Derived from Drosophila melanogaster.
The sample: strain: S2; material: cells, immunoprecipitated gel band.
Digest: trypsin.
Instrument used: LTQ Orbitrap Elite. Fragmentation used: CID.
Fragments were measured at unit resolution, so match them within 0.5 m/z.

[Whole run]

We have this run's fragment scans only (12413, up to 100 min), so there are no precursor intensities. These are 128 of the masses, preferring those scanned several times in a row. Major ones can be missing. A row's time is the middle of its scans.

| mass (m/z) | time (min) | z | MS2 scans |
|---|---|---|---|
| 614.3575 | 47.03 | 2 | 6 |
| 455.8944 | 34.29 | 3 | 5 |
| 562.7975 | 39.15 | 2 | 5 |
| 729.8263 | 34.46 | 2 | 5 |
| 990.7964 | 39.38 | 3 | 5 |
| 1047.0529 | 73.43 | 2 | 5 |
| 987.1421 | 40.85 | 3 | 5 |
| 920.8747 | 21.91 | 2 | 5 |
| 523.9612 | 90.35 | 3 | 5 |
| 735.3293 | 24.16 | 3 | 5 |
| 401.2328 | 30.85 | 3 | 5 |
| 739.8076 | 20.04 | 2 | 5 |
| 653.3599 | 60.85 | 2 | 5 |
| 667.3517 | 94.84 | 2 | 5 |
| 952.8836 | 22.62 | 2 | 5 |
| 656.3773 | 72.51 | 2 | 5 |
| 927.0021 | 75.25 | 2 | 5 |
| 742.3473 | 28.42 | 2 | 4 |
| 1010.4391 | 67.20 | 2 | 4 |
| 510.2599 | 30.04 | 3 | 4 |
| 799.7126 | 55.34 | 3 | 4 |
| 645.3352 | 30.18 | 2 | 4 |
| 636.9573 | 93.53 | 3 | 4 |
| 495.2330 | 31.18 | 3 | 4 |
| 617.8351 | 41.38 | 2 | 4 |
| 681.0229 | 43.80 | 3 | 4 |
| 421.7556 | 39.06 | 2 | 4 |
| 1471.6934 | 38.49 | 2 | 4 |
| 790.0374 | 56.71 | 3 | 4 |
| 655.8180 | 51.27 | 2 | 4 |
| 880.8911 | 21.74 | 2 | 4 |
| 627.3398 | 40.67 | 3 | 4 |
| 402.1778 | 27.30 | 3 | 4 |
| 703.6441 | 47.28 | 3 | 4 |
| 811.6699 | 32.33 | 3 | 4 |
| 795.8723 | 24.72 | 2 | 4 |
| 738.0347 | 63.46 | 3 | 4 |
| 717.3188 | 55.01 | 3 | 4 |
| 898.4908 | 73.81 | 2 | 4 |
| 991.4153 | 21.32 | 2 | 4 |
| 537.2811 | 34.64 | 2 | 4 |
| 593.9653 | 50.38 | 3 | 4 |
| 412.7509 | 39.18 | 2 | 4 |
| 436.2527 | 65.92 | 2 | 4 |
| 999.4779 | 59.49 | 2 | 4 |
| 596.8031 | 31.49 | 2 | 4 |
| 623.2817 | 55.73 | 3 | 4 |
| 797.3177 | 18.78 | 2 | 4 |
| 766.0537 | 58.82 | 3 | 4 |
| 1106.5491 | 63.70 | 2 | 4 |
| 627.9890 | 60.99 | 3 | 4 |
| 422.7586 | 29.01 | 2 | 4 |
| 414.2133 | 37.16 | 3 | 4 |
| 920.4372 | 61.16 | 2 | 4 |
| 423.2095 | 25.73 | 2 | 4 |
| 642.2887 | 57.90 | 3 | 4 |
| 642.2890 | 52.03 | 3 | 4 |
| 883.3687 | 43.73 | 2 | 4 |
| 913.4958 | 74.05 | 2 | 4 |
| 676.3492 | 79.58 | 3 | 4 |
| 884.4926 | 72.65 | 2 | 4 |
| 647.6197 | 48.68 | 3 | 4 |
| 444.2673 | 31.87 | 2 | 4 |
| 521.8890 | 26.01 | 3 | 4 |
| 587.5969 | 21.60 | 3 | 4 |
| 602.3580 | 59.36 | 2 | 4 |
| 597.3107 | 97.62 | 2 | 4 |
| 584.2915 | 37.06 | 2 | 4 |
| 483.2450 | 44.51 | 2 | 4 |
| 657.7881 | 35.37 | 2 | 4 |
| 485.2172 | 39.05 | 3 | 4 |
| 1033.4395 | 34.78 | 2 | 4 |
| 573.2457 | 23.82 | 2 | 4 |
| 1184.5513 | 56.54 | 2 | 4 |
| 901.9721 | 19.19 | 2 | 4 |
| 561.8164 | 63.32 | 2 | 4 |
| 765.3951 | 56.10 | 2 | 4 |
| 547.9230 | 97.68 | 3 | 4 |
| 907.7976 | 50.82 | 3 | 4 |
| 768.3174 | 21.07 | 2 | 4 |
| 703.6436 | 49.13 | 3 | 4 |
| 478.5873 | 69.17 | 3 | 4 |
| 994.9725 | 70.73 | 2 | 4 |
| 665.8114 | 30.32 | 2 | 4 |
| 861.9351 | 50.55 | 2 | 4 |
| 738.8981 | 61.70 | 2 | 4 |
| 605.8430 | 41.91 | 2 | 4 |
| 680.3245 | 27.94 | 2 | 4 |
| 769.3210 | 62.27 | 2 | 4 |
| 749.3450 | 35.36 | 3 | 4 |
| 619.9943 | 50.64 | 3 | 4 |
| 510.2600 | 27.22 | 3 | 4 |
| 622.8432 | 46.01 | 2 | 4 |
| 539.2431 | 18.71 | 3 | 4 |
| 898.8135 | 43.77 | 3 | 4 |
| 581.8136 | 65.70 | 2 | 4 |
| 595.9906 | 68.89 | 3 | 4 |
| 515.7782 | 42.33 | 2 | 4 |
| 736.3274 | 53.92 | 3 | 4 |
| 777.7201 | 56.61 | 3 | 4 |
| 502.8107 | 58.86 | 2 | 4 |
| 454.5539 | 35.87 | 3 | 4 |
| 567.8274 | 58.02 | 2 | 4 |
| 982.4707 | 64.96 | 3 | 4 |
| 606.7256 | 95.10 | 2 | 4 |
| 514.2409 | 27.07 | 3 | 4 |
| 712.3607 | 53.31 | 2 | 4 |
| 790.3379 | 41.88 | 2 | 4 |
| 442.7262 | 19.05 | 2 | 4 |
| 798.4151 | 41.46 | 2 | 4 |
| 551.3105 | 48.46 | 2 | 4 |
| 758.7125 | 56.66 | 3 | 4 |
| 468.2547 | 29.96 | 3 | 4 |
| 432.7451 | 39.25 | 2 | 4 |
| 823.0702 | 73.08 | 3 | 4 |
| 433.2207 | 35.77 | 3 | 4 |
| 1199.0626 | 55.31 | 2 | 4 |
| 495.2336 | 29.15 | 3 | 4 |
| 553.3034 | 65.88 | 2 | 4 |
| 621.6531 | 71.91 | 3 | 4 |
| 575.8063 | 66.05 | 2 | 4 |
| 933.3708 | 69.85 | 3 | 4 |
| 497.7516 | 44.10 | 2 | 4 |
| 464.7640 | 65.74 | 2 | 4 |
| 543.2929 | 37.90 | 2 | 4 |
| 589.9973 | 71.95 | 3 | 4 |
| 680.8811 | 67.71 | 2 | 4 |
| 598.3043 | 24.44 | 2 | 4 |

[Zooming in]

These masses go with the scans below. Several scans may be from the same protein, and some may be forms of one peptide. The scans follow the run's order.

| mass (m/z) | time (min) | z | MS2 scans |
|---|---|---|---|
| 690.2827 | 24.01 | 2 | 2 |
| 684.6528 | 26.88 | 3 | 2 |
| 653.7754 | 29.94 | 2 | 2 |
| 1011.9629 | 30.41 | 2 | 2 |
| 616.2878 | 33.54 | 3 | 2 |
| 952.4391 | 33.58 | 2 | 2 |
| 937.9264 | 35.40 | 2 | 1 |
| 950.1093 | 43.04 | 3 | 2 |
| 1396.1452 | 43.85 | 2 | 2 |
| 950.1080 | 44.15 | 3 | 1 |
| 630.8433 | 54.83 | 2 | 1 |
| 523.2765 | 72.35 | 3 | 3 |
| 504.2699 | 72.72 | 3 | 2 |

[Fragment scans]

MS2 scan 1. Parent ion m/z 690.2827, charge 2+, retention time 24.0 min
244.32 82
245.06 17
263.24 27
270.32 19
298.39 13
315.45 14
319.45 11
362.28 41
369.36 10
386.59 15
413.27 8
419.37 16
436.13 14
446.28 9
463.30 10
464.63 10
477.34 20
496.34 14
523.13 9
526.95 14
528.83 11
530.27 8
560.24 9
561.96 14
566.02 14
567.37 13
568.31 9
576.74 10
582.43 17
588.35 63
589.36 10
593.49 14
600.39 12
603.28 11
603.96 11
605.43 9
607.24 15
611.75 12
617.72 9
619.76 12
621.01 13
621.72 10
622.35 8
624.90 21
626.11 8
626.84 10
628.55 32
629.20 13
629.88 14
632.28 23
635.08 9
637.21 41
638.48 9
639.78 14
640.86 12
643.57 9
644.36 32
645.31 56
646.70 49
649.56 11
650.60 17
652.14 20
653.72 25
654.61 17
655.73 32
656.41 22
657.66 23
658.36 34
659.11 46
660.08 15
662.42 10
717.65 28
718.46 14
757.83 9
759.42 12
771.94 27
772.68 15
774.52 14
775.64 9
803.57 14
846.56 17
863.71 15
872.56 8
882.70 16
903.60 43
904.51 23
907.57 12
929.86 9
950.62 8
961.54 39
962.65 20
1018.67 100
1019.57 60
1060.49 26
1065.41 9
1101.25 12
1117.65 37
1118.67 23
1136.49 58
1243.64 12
Ions assigned: 244.32 is y2, 315.45 is y3, 645.31 is y6, 774.52 is y7, 903.60 is y8, 1018.67 is y9, 1117.65 is y10, 263.24 is b2, 362.28 is b3, 477.34 is b4, 1065.41 is b9, 1136.49 is b10, 369.36 is y4-NH3, 588.35 is b5-H2O, 589.36 is b5-H2O+i, 775.64 is y7+i, 904.51 is y8+i, 1019.57 is y9+i, 1118.67 is y10+i
Possible identities:
1. M[Oxidation]DVDEED[Carbamidomethyl]SAAPK: low, 50%
2. M[Oxidation]DVDEE[Carbamidomethyl]DSAAPK: very low, 10%
3. M[Oxidation]DVDE[Carbamidomethyl]EDSAAPK: very low, 5%

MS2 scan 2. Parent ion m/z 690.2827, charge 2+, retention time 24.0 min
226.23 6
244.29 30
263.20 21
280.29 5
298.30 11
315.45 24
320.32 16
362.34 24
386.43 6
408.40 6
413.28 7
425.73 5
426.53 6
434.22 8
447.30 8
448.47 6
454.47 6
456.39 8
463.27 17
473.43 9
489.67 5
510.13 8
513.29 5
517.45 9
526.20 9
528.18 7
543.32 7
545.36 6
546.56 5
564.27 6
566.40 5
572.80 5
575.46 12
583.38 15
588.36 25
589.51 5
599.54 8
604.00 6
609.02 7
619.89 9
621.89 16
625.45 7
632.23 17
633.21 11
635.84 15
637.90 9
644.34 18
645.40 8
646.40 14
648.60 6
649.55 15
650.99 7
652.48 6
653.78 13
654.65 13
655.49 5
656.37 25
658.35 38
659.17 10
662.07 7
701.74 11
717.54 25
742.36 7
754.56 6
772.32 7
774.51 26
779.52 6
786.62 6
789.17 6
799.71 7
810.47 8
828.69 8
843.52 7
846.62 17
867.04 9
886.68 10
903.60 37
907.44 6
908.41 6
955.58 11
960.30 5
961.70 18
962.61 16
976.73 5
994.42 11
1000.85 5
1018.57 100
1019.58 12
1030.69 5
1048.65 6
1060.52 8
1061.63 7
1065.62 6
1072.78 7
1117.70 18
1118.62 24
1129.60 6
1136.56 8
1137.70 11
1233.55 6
Ions assigned: 244.29 is y2, 315.45 is y3, 386.43 is y4, 473.43 is y5, 588.36 is y6, 717.54 is y7, 846.62 is y8, 1018.57 is y9, 510.13 is y9²⁺, 1117.70 is y10, 263.20 is b2, 362.34 is b3, 907.44 is b7, 994.42 is b8, 1065.62 is b9, 1136.56 is b10, 1233.55 is b11, 226.23 is y2-H2O, 298.30 is y3-NH3, 456.39 is y5-NH3, 774.51 is b6-H2O, 1118.62 is b10-H2O, 589.51 is y6+i, 1019.58 is y9+i
Possible identities:
1. M[Oxidation]DVD[Carbamidomethyl]EEDSAAPK: very low, 25%
2. M[Oxidation]DVDE[Carbamidomethyl]EDSAAPK: very low, 20%
3. M[Oxidation]DVDEED[Carbamidomethyl]SAAPK: very low, 10%
4. M[Oxidation]DVDEE[Carbamidomethyl]DSAAPK: very low, 10%

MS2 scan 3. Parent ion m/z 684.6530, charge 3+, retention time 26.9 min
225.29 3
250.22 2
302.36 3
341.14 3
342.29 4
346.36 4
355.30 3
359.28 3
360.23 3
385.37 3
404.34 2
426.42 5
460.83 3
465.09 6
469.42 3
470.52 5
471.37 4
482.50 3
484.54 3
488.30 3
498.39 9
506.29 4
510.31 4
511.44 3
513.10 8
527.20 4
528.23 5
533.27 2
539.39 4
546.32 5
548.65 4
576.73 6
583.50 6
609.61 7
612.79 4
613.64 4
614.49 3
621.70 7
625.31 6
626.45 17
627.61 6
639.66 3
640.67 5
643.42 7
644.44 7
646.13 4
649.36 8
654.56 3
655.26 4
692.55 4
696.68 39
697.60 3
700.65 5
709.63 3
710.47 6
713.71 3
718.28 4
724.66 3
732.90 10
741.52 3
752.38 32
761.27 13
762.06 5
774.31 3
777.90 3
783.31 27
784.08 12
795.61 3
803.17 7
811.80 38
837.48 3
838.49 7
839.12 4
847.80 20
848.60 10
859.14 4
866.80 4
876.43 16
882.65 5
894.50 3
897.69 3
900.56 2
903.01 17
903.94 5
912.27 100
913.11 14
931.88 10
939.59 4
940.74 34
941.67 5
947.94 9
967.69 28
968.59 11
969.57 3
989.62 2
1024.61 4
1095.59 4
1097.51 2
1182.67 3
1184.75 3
Ions assigned: 498.39 is y4, 626.45 is y5, 741.52 is y6, 967.69 is y8, 1095.59 is y9, 783.31 is y14²⁺, 847.80 is y15²⁺, 940.74 is y16²⁺, 359.28 is b3, 488.30 is b4, 1182.67 is b11, 931.88 is y16-H2O²⁺ or y16-NH3²⁺, 627.61 is y5+i, 968.59 is y8+i
Possible identities:
1. TAE[Carbamidomethyl]ETEPAAKPEDQPPER: very low, 15%
2. [Carbamidomethyl]-TAEETEPAAKPEDQPPER: very low, 15%
3. TAEETEPAAK[Carbamidomethyl]PEDQPPER: very low, 15%
4. TAEETEPAAKPE[Carbamidomethyl]DQPPER: very low, 10%

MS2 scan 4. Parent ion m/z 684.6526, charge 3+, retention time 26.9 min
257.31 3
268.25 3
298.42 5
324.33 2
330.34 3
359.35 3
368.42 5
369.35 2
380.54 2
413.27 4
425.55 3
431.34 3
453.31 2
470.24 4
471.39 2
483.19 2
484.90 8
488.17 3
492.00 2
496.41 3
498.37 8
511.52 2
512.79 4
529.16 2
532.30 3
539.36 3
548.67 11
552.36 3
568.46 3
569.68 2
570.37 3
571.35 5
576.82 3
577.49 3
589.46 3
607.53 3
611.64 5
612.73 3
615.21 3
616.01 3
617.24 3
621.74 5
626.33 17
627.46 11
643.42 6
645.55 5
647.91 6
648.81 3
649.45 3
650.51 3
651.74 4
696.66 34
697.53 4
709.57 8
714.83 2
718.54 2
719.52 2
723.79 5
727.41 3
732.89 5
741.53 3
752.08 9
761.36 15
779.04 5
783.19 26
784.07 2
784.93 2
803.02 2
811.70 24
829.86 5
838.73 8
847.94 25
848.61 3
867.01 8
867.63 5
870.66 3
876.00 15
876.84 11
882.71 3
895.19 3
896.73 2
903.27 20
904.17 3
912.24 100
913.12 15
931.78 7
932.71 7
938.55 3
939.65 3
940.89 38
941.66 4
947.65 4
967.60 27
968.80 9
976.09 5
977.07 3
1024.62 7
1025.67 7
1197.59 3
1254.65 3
Ions assigned: 498.37 is y4, 626.33 is y5, 1024.62 is y8, 696.66 is y12²⁺, 761.36 is y13²⁺, 811.70 is y14²⁺, 876.00 is y15²⁺, 940.89 is y16²⁺, 431.34 is b4, 532.30 is b5, 1254.65 is b12, 752.08 is y13-H2O²⁺
Possible identities:
1. TAEETEPAAKPED[Carbamidomethyl]QPPER: very low, 30%
2. TAEETEPAAKPE[Carbamidomethyl]DQPPER: very low, 30%
3. TAEETEPAAK[Carbamidomethyl]PEDQPPER: very low, 15%

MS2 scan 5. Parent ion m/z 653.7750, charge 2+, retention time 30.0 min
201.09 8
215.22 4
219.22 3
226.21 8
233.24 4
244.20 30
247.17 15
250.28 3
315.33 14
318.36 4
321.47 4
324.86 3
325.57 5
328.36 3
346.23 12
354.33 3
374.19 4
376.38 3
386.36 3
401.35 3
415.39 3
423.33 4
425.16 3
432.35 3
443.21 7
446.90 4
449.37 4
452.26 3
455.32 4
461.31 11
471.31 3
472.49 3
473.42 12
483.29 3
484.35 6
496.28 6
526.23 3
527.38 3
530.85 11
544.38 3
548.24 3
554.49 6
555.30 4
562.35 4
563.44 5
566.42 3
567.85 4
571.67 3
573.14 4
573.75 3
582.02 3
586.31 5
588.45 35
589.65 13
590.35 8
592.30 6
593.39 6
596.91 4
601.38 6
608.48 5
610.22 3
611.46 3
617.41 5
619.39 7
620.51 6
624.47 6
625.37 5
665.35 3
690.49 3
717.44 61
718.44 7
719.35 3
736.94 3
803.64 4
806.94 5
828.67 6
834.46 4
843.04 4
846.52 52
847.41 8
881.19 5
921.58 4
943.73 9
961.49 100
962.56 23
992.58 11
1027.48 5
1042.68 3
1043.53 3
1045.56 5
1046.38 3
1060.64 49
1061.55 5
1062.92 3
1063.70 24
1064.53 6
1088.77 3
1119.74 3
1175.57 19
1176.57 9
Ions assigned: 244.20 is y2, 315.33 is y3, 386.36 is y4, 473.42 is y5, 588.45 is y6, 717.44 is y7, 846.52 is y8, 961.49 is y9, 1060.64 is y10, 530.85 is y10²⁺, 1175.57 is y11, 247.17 is b2, 346.23 is b3, 461.31 is b4, 590.35 is b5, 834.46 is b7, 921.58 is b8, 992.58 is b9, 1063.70 is b10, 1042.68 is y10-H2O, 443.21 is b4-H2O, 1045.56 is b10-H2O, 219.22 is a2, 318.36 is a3, 562.35 is a5, 589.65 is y6+i, 718.44 is y7+i, 847.41 is y8+i, 962.56 is y9+i, 1046.38 is b10-H2O+i, 1061.55 is y10+i, 1064.53 is b10+i, 1176.57 is y11+i
Possible identities:
1. MDVDEEDSAAPK: very high, 99%

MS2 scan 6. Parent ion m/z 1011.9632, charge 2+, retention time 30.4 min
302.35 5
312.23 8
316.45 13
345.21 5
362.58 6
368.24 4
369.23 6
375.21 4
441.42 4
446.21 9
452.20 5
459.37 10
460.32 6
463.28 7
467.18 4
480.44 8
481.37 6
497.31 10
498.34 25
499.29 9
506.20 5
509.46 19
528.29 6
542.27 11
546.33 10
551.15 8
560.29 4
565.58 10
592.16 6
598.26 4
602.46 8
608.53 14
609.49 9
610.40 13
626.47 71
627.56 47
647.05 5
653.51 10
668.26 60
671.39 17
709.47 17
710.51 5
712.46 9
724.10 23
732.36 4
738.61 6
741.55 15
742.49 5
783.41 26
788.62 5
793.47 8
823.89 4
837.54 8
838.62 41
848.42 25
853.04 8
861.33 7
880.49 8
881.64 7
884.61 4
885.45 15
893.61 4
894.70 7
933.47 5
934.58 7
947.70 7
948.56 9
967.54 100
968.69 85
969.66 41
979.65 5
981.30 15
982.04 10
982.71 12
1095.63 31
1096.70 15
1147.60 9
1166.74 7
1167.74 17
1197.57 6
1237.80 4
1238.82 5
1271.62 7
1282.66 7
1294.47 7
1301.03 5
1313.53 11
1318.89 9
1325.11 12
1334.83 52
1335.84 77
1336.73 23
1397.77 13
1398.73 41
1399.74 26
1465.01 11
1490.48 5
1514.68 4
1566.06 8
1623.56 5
Ions assigned: 498.34 is y4, 626.47 is y5, 741.55 is y6, 967.54 is y8, 1095.63 is y9, 1166.74 is y10, 1237.80 is y11, 1334.83 is y12, 668.26 is y12²⁺, 947.70 is y17²⁺, 459.37 is b4, 560.29 is b5, 1282.66 is b12, 1397.77 is b13, 480.44 is y4-H2O, 610.40 is y11-H2O²⁺, 838.62 is y15-H2O²⁺, 312.23 is b3-H2O, 542.27 is b5-H2O, 671.39 is b6-H2O, 302.35 is a3, 499.29 is y4+i, 742.49 is y6+i, 1096.70 is y9+i
Possible identities:
1. [Formyl]-TAEETEPAAKPEDQPPER: low, 40%
2. T[Formyl]AEETEPAAKPEDQPPER: very low, 25%
3. TAEET[Formyl]EPAAKPEDQPPER: very low, 20%

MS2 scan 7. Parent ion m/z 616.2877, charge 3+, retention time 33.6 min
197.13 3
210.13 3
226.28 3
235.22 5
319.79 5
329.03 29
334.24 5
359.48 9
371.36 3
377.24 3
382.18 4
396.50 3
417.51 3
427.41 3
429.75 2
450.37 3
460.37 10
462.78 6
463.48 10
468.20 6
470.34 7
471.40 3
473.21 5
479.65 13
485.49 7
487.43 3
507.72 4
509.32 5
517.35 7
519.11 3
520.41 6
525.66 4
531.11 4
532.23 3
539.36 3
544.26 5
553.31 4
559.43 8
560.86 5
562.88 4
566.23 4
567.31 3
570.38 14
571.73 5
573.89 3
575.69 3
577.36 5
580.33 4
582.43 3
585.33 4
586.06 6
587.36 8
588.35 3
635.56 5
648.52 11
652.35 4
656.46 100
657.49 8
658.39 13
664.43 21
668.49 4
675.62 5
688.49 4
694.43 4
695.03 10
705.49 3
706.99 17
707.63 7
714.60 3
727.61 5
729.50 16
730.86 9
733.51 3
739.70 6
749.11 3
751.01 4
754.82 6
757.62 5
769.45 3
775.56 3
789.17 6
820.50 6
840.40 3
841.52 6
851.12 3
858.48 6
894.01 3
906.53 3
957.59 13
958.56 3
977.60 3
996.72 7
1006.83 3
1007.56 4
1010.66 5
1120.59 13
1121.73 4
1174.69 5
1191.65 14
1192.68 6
Ions assigned: 359.48 is y3, 460.37 is y4, 559.43 is y5, 656.46 is y6, 329.03 is y6²⁺, 727.61 is y7, 841.52 is y8, 664.43 is y14²⁺, 235.22 is b2, 334.24 is b3, 463.48 is b4, 520.41 is b5, 577.36 is b6, 648.52 is b7, 705.49 is b8, 820.50 is b9, 1120.59 is b12, 1191.65 is b13, 657.49 is y6+i, 1121.73 is b12+i, 1192.68 is b13+i
Possible identities:
1. AYVEGGAGDGENAPVTPSR: very high, 99%

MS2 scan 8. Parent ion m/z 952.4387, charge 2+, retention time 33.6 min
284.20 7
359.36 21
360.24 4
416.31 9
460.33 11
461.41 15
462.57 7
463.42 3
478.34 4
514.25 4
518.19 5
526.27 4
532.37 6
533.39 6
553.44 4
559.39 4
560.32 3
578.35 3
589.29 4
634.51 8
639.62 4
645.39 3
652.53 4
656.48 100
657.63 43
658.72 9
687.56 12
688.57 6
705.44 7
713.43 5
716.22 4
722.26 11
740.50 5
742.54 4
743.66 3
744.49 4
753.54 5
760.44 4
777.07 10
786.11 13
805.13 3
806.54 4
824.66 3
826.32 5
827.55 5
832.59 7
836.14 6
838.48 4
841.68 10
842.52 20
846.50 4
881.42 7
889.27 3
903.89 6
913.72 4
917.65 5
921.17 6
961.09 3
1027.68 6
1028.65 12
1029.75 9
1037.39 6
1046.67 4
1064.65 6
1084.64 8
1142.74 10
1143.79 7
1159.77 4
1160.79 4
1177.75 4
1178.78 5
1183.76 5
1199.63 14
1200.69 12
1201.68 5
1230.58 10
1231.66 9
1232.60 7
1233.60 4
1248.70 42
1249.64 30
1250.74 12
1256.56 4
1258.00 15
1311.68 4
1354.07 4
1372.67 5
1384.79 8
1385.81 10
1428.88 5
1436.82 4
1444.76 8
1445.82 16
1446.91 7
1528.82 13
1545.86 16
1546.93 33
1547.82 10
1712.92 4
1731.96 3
Ions assigned: 359.36 is y3, 460.33 is y4, 656.48 is y6, 841.68 is y8, 1027.68 is y10, 1142.74 is y11, 1199.63 is y12, 1384.79 is y15, 634.51 is b6, 705.44 is b7, 1177.75 is b12, 1248.70 is b13, 1444.76 is b15, 1545.86 is b16, 824.66 is y8-NH3, 687.56 is b7-H2O, 744.49 is b8-H2O, 1230.58 is b13-H2O, 1528.82 is b16-NH3, 1712.92 is b18-NH3, 360.24 is y3+i, 657.63 is y6+i, 688.57 is b7-H2O+i, 1143.79 is y11+i, 1200.69 is y12+i, 1249.64 is b13+i
Possible identities:
1. [Carbamidomethyl]-AYVEGGAGDGENAPVTPSR: low, 40%
2. AYVE[Carbamidomethyl]GGAGDGENAPVTPSR: very low, 25%
3. AYVEGGAGDGE[Carbamidomethyl]NAPVTPSR: very low, 5%

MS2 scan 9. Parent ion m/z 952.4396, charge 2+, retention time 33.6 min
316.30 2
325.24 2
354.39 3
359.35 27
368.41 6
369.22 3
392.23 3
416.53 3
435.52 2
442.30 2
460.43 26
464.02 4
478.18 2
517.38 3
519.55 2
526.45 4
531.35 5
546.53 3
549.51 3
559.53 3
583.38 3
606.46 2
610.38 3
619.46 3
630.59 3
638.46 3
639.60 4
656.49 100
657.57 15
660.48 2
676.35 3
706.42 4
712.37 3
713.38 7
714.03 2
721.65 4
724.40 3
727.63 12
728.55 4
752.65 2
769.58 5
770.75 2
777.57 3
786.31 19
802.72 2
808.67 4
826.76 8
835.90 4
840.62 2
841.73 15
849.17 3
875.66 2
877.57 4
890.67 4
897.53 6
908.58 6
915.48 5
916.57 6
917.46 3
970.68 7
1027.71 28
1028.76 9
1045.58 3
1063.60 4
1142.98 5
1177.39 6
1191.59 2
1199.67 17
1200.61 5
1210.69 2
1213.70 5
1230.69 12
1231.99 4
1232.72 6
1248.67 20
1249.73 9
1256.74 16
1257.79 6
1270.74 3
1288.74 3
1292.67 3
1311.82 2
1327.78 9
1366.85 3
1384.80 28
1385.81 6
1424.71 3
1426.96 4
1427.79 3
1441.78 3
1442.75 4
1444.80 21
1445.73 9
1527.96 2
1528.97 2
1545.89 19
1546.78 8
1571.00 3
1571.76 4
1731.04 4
Relative to scan 7, the neutral mass is about 57.02 Da heavier. The peaks in common include scan 7's y3, y4, y6, y7 and y8. Moved by the same mass: that scan's b9 to 877.57, b13 to 1248.67.
Ions assigned: 359.35 is y3, 460.43 is y4, 656.49 is y6, 727.63 is y7, 841.73 is y8, 970.68 is y9, 1027.71 is y10, 1199.67 is y11, 1256.74 is y12, 1327.78 is y13, 1384.80 is y14, 1441.78 is y15, 1571.00 is y16, 786.31 is y16²⁺, 877.57 is b9, 1063.60 is b11, 1248.67 is b13, 1444.80 is b15, 1545.89 is b16, 442.30 is y4-H2O, 638.46 is y6-H2O, 1366.85 is y14-H2O, 316.30 is b3-H2O, 916.57 is b10-H2O, 1045.58 is b11-H2O, 1230.69 is b13-H2O, 435.52 is a4, 549.51 is a6, 657.57 is y6+i, 728.55 is y7+i, 917.46 is b10-H2O+i, 1028.76 is y10+i, 1200.61 is y11+i, 1249.73 is b13+i, 1257.79 is y12+i, 1385.81 is y14+i, 1445.73 is b15+i, 1546.78 is b16+i
Possible identities:
1. AYVEGGAGD[Carbamidomethyl]GENAPVTPSR: low, 55%
2. AYVE[Carbamidomethyl]GGAGDGENAPVTPSR: very low, 10%
3. [Carbamidomethyl]-AYVEGGAGDGENAPVTPSR: very low, 5%

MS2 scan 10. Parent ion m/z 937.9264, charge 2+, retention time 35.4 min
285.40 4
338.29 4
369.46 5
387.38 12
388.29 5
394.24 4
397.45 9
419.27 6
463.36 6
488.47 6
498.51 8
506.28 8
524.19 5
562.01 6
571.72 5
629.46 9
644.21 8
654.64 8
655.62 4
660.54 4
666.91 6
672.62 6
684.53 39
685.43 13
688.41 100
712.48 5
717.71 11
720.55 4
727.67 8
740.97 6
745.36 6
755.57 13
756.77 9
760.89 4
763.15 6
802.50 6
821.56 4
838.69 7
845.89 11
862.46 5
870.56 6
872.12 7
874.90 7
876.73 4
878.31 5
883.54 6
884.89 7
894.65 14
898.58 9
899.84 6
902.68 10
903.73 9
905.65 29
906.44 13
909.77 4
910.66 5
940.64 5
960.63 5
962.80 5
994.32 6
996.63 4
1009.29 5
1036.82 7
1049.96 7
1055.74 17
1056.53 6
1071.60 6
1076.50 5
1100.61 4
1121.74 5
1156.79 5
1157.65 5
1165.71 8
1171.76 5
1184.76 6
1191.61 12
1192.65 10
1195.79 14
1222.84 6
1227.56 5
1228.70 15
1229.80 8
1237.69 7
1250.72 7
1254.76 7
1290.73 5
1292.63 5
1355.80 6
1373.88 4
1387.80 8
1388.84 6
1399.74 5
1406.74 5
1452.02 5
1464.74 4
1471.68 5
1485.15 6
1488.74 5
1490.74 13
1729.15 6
Relative to scan 7, this peptide measures about 28.00 Da heavier. The peaks in common include that scan's b4 and b13. Shifted by that mass: scan 7's y3 to 387.38, y4 to 488.47, y6 to 684.53, y7 to 755.57.
Ions assigned: 387.38 is y3, 488.47 is y4, 684.53 is y6, 755.57 is y7, 1055.74 is y10, 1355.80 is y14, 902.68 is y18²⁺, 463.36 is b4, 1191.61 is b13, 1387.80 is b15, 1488.74 is b16, 688.41 is b8-NH3, 802.50 is b9-H2O, 1471.68 is b16-NH3, 685.43 is y6+i, 1192.65 is b13+i, 1388.84 is b15+i
Possible identities:
1. AYVEGGAGDGENAPVTPS[Formyl]R: high, 85%

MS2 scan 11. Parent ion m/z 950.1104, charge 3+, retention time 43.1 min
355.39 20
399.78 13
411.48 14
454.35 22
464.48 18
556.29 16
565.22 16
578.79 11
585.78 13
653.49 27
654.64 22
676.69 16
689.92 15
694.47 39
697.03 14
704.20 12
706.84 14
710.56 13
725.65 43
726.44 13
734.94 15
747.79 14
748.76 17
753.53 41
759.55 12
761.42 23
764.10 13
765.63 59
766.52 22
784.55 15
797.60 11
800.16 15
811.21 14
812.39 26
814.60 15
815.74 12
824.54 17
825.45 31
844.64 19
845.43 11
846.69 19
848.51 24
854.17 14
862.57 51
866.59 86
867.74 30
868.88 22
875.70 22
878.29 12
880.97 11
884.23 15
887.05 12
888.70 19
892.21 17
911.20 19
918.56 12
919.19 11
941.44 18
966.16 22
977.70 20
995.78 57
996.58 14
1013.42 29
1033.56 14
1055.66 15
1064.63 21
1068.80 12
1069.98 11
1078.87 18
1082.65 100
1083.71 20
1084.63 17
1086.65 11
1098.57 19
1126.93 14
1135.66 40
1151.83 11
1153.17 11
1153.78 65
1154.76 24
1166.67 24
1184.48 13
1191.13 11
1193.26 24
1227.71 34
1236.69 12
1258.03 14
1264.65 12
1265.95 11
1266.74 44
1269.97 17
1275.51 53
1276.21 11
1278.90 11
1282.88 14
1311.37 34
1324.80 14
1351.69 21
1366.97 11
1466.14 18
Ions assigned: 464.48 is y4, 694.47 is y6, 765.63 is y7, 866.59 is y8, 995.78 is y9, 1082.65 is y10, 1153.78 is y11, 1013.42 is y19²⁺, 1191.13 is y22²⁺, 1275.51 is y24²⁺, 753.53 is b7, 824.54 is b8, 884.23 is b17²⁺, 1193.26 is b23²⁺, 1236.69 is b24²⁺, 1351.69 is b26²⁺, 1064.63 is y10-H2O, 1135.66 is y11-H2O, 1227.71 is b24-H2O²⁺, 848.51 is y8-H2O or b16²⁺, 766.52 is y7+i, 867.74 is y8+i, 1083.71 is y10+i, 1154.76 is y11+i
Possible identities:
1. VEAPAE[Carbamidomethyl]VAKPESEATEASETAETSTEK: low, 45%
2. [Carbamidomethyl]-VEAPAEVAKPESEATEASETAETSTEK: very low, 10%
3. VEAPAEVAKPE[Carbamidomethyl]SEATEASETAETSTEK: very low, 5%

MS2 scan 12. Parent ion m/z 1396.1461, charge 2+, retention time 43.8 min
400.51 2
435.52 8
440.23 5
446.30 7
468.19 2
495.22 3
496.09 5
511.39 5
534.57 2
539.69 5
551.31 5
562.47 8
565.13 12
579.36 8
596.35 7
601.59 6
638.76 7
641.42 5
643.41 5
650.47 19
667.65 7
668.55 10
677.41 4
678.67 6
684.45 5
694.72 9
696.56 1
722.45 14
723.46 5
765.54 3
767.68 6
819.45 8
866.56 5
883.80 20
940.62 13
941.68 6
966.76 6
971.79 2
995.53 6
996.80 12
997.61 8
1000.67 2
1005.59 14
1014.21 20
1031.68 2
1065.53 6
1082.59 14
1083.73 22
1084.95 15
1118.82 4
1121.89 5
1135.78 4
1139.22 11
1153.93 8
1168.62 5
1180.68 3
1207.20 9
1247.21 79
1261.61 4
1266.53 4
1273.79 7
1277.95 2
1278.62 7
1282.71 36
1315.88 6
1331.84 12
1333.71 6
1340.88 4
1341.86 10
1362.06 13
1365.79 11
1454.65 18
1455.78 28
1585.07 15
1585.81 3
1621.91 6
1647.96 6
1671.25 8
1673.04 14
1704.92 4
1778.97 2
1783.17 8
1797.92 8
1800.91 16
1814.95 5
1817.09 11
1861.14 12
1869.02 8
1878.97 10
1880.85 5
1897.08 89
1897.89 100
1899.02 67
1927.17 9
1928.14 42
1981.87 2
Ions assigned: 565.13 is y5, 765.54 is y7, 866.56 is y8, 995.53 is y9, 1082.59 is y10, 1282.71 is y12, 1454.65 is y14, 1897.08 is y18, 468.19 is b5, 696.56 is b7, 767.68 is b8, 1014.21 is b20²⁺, 446.30 is y4-H2O, 677.41 is y6-NH3, 1065.53 is y10-NH3, 1365.79 is y13-H2O, 1878.97 is y18-H2O, 579.36 is b6-H2O, 1621.91 is b16-NH3, 1778.97 is b18-H2O, 440.23 is a5, 668.55 is a7, 1180.68 is a12, 1897.89 is y18+i
Possible identities:
1. VEAPAEVAKPESEATEASETAETSTEK: very high, 99%

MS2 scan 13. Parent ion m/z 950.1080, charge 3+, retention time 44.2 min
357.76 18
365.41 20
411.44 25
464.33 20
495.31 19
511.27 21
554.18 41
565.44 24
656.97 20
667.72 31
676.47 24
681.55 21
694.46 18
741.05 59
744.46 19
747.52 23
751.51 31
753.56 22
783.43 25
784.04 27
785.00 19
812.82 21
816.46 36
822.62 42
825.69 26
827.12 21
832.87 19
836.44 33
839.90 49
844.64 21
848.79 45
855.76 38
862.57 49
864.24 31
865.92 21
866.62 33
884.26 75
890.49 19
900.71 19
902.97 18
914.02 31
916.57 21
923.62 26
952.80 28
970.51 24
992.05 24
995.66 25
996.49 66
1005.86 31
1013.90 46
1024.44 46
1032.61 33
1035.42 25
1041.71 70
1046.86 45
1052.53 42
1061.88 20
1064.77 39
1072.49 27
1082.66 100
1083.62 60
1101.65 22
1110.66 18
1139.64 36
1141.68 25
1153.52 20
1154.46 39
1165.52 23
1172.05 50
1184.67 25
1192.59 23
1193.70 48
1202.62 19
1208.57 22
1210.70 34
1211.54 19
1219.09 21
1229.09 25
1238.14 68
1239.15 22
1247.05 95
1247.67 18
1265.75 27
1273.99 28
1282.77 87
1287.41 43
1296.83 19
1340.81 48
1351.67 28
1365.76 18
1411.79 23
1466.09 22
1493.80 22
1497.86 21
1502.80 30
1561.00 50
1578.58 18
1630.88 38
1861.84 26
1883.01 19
Ions assigned: 464.33 is y4, 565.44 is y5, 694.46 is y6, 866.62 is y8, 995.66 is y9, 1082.66 is y10, 1153.52 is y11, 900.71 is y17²⁺, 1247.05 is y24²⁺, 753.56 is b7, 1265.75 is b12, 784.04 is b15²⁺, 848.79 is b16²⁺, 884.26 is b17²⁺, 992.05 is b19²⁺, 1287.41 is b25²⁺, 1351.67 is b26²⁺, 1247.67 is b12-H2O, 1083.62 is y10+i
Possible identities:
1. VE[Carbamidomethyl]APAEVAKPESEATEASETAETSTEK: very low, 25%
2. [Carbamidomethyl]-VEAPAEVAKPESEATEASETAETSTEK: very low, 25%
3. VEAPAE[Carbamidomethyl]VAKPESEATEASETAETSTEK: very low, 10%
4. VEAPAEVAK[Carbamidomethyl]PESEATEASETAETSTEK: very low, 5%

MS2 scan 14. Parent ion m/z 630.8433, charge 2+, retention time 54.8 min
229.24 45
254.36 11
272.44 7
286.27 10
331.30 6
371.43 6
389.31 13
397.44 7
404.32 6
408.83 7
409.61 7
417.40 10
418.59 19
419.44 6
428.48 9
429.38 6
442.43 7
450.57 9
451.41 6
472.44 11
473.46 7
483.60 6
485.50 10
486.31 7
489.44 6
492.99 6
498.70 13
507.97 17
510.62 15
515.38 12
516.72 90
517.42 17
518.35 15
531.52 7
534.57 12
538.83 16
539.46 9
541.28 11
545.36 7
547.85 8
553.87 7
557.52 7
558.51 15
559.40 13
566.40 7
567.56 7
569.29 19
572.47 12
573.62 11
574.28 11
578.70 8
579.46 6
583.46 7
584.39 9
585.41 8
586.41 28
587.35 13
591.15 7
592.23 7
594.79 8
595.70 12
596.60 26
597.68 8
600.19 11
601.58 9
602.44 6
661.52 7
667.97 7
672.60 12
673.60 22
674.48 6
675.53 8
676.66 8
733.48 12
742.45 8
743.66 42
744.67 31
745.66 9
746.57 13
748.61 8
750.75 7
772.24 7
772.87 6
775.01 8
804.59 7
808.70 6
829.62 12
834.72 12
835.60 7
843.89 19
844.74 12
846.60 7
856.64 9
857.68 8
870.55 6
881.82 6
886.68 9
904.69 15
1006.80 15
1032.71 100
Ions assigned: 428.48 is y4, 515.38 is y5, 586.41 is y6, 733.48 is y7, 834.72 is y8, 1032.71 is y10, 675.53 is b6, 746.57 is b7, 904.69 is b9, 229.24 is y2 or b2, 516.72 is y10²⁺ or b10²⁺, 587.35 is y6+i, 835.60 is y8+i
Possible identities:
1. IDPTTFASAKPL: very high, 99%

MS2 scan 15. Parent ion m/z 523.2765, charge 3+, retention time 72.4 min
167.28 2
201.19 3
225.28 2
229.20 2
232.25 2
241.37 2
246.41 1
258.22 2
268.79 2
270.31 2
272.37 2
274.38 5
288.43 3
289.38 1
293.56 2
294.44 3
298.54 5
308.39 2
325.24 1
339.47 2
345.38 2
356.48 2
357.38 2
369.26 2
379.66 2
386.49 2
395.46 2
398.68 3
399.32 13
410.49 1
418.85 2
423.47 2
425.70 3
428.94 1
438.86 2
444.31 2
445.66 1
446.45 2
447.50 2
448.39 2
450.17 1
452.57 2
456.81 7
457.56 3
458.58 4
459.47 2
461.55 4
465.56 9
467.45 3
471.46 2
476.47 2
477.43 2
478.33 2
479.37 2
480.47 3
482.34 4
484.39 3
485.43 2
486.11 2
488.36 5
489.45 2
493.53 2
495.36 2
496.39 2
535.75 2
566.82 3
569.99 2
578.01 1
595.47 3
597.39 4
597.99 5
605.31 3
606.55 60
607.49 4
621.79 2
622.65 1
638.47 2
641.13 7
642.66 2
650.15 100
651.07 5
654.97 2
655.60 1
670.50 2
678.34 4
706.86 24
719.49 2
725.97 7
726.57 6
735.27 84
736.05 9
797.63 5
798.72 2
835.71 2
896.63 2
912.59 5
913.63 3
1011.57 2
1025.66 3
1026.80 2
Ions assigned: 288.43 is y2, 482.34 is y3, 595.47 is y4, 797.63 is y6, 399.32 is y6²⁺, 912.59 is y7, 456.81 is y7²⁺, 1025.66 is y8, 606.55 is y9²⁺, 650.15 is y10²⁺, 706.86 is y11²⁺, 735.27 is y12²⁺, 465.56 is y11-H2O³⁺ or y3-NH3, 798.72 is y6+i, 913.63 is y7+i, 1026.80 is y8+i
Possible identities:
1. VGLSWLDSDLH[Carbamidomethyl]LR: moderate, 70%

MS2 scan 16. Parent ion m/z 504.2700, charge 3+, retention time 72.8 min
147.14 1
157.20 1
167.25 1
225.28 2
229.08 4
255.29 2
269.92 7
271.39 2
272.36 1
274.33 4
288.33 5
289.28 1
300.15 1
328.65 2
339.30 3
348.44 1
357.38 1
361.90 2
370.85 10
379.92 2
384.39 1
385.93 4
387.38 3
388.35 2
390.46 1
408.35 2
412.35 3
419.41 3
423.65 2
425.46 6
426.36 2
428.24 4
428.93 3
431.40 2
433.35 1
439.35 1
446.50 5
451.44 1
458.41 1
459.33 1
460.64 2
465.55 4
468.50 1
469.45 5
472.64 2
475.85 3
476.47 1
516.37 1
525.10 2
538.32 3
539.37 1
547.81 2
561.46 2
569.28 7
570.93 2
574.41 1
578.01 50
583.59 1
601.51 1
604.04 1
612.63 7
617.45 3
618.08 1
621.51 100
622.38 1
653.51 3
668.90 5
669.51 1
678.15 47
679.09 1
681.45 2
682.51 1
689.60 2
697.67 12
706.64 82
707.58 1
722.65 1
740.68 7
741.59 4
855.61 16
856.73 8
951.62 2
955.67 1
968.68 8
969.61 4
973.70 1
Ions assigned: 288.33 is y2, 425.46 is y3, 269.92 is y4²⁺, 653.51 is y5, 740.68 is y6, 370.85 is y6²⁺, 855.61 is y7, 968.68 is y8, 578.01 is y9²⁺, 621.51 is y10²⁺, 678.15 is y11²⁺, 706.64 is y12²⁺, 419.41 is y7-H2O²⁺, 475.85 is y8-H2O²⁺, 697.67 is y12-H2O²⁺, 339.30 is b4-H2O, 426.36 is y3+i, 741.59 is y6+i, 856.73 is y7+i, 969.61 is y8+i
Possible identities:
1. VGLSWLDSDLHLR: very high, 99%

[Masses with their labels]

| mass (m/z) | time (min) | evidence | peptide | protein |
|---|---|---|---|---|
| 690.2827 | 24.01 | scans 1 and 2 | M[Oxidation]DVDEED[Carbamidomethyl]SAAPK (uncertain) | Uncharacterized protein, isoform C (E1JGL8), if the peptide is right |
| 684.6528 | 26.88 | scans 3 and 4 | TAEETEPAAKPED[Carbamidomethyl]QPPER (only a guess) | Uncharacterized protein, isoform C (E1JGL8), if the peptide is right |
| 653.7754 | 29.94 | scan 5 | MDVDEEDSAAPK | Uncharacterized protein, isoform C (E1JGL8) |
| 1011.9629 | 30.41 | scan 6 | [Formyl]-TAEETEPAAKPEDQPPER (site uncertain) | Uncharacterized protein, isoform C (E1JGL8) |
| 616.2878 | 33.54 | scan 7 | AYVEGGAGDGENAPVTPSR | Uncharacterized protein, isoform C (E1JGL8) |
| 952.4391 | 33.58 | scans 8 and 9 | AYVEGGAGD[Carbamidomethyl]GENAPVTPSR (uncertain) | Uncharacterized protein, isoform C (E1JGL8), if the peptide is right |
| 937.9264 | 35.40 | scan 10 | AYVEGGAGDGENAPVTPS[Formyl]R | Uncharacterized protein, isoform C (E1JGL8) |
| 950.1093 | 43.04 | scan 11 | VEAPAE[Carbamidomethyl]VAKPESEATEASETAETSTEK (only a guess) | a variant or close relative of Uncharacterized protein, isoform C (E1JGL8), if the peptide is right |
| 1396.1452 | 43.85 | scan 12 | VEAPAEVAKPESEATEASETAETSTEK | a variant or close relative of Uncharacterized protein, isoform C (E1JGL8) |
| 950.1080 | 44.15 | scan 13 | VE[Carbamidomethyl]APAEVAKPESEATEASETAETSTEK (only a guess) | a variant or close relative of Uncharacterized protein, isoform C (E1JGL8), if the peptide is right |
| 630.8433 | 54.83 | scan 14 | IDPTTFASAKPL | Uncharacterized protein, isoform C (E1JGL8) |
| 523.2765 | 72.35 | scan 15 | VGLSWLDSDLH[Carbamidomethyl]LR (uncertain) | Uncharacterized protein, isoform C (E1JGL8), if the peptide is right |
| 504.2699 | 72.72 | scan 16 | VGLSWLDSDLHLR | Uncharacterized protein, isoform C (E1JGL8) |

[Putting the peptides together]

- Scans 5, 6, 7, 10, 12, 14 and 16: 6 peptides of Uncharacterized protein, isoform C (Dmel\CG30122, E1JGL8) or of its close relatives. Scans 1, 2, 3, 4, 8, 9, 11, 13 and 15 may belong here too.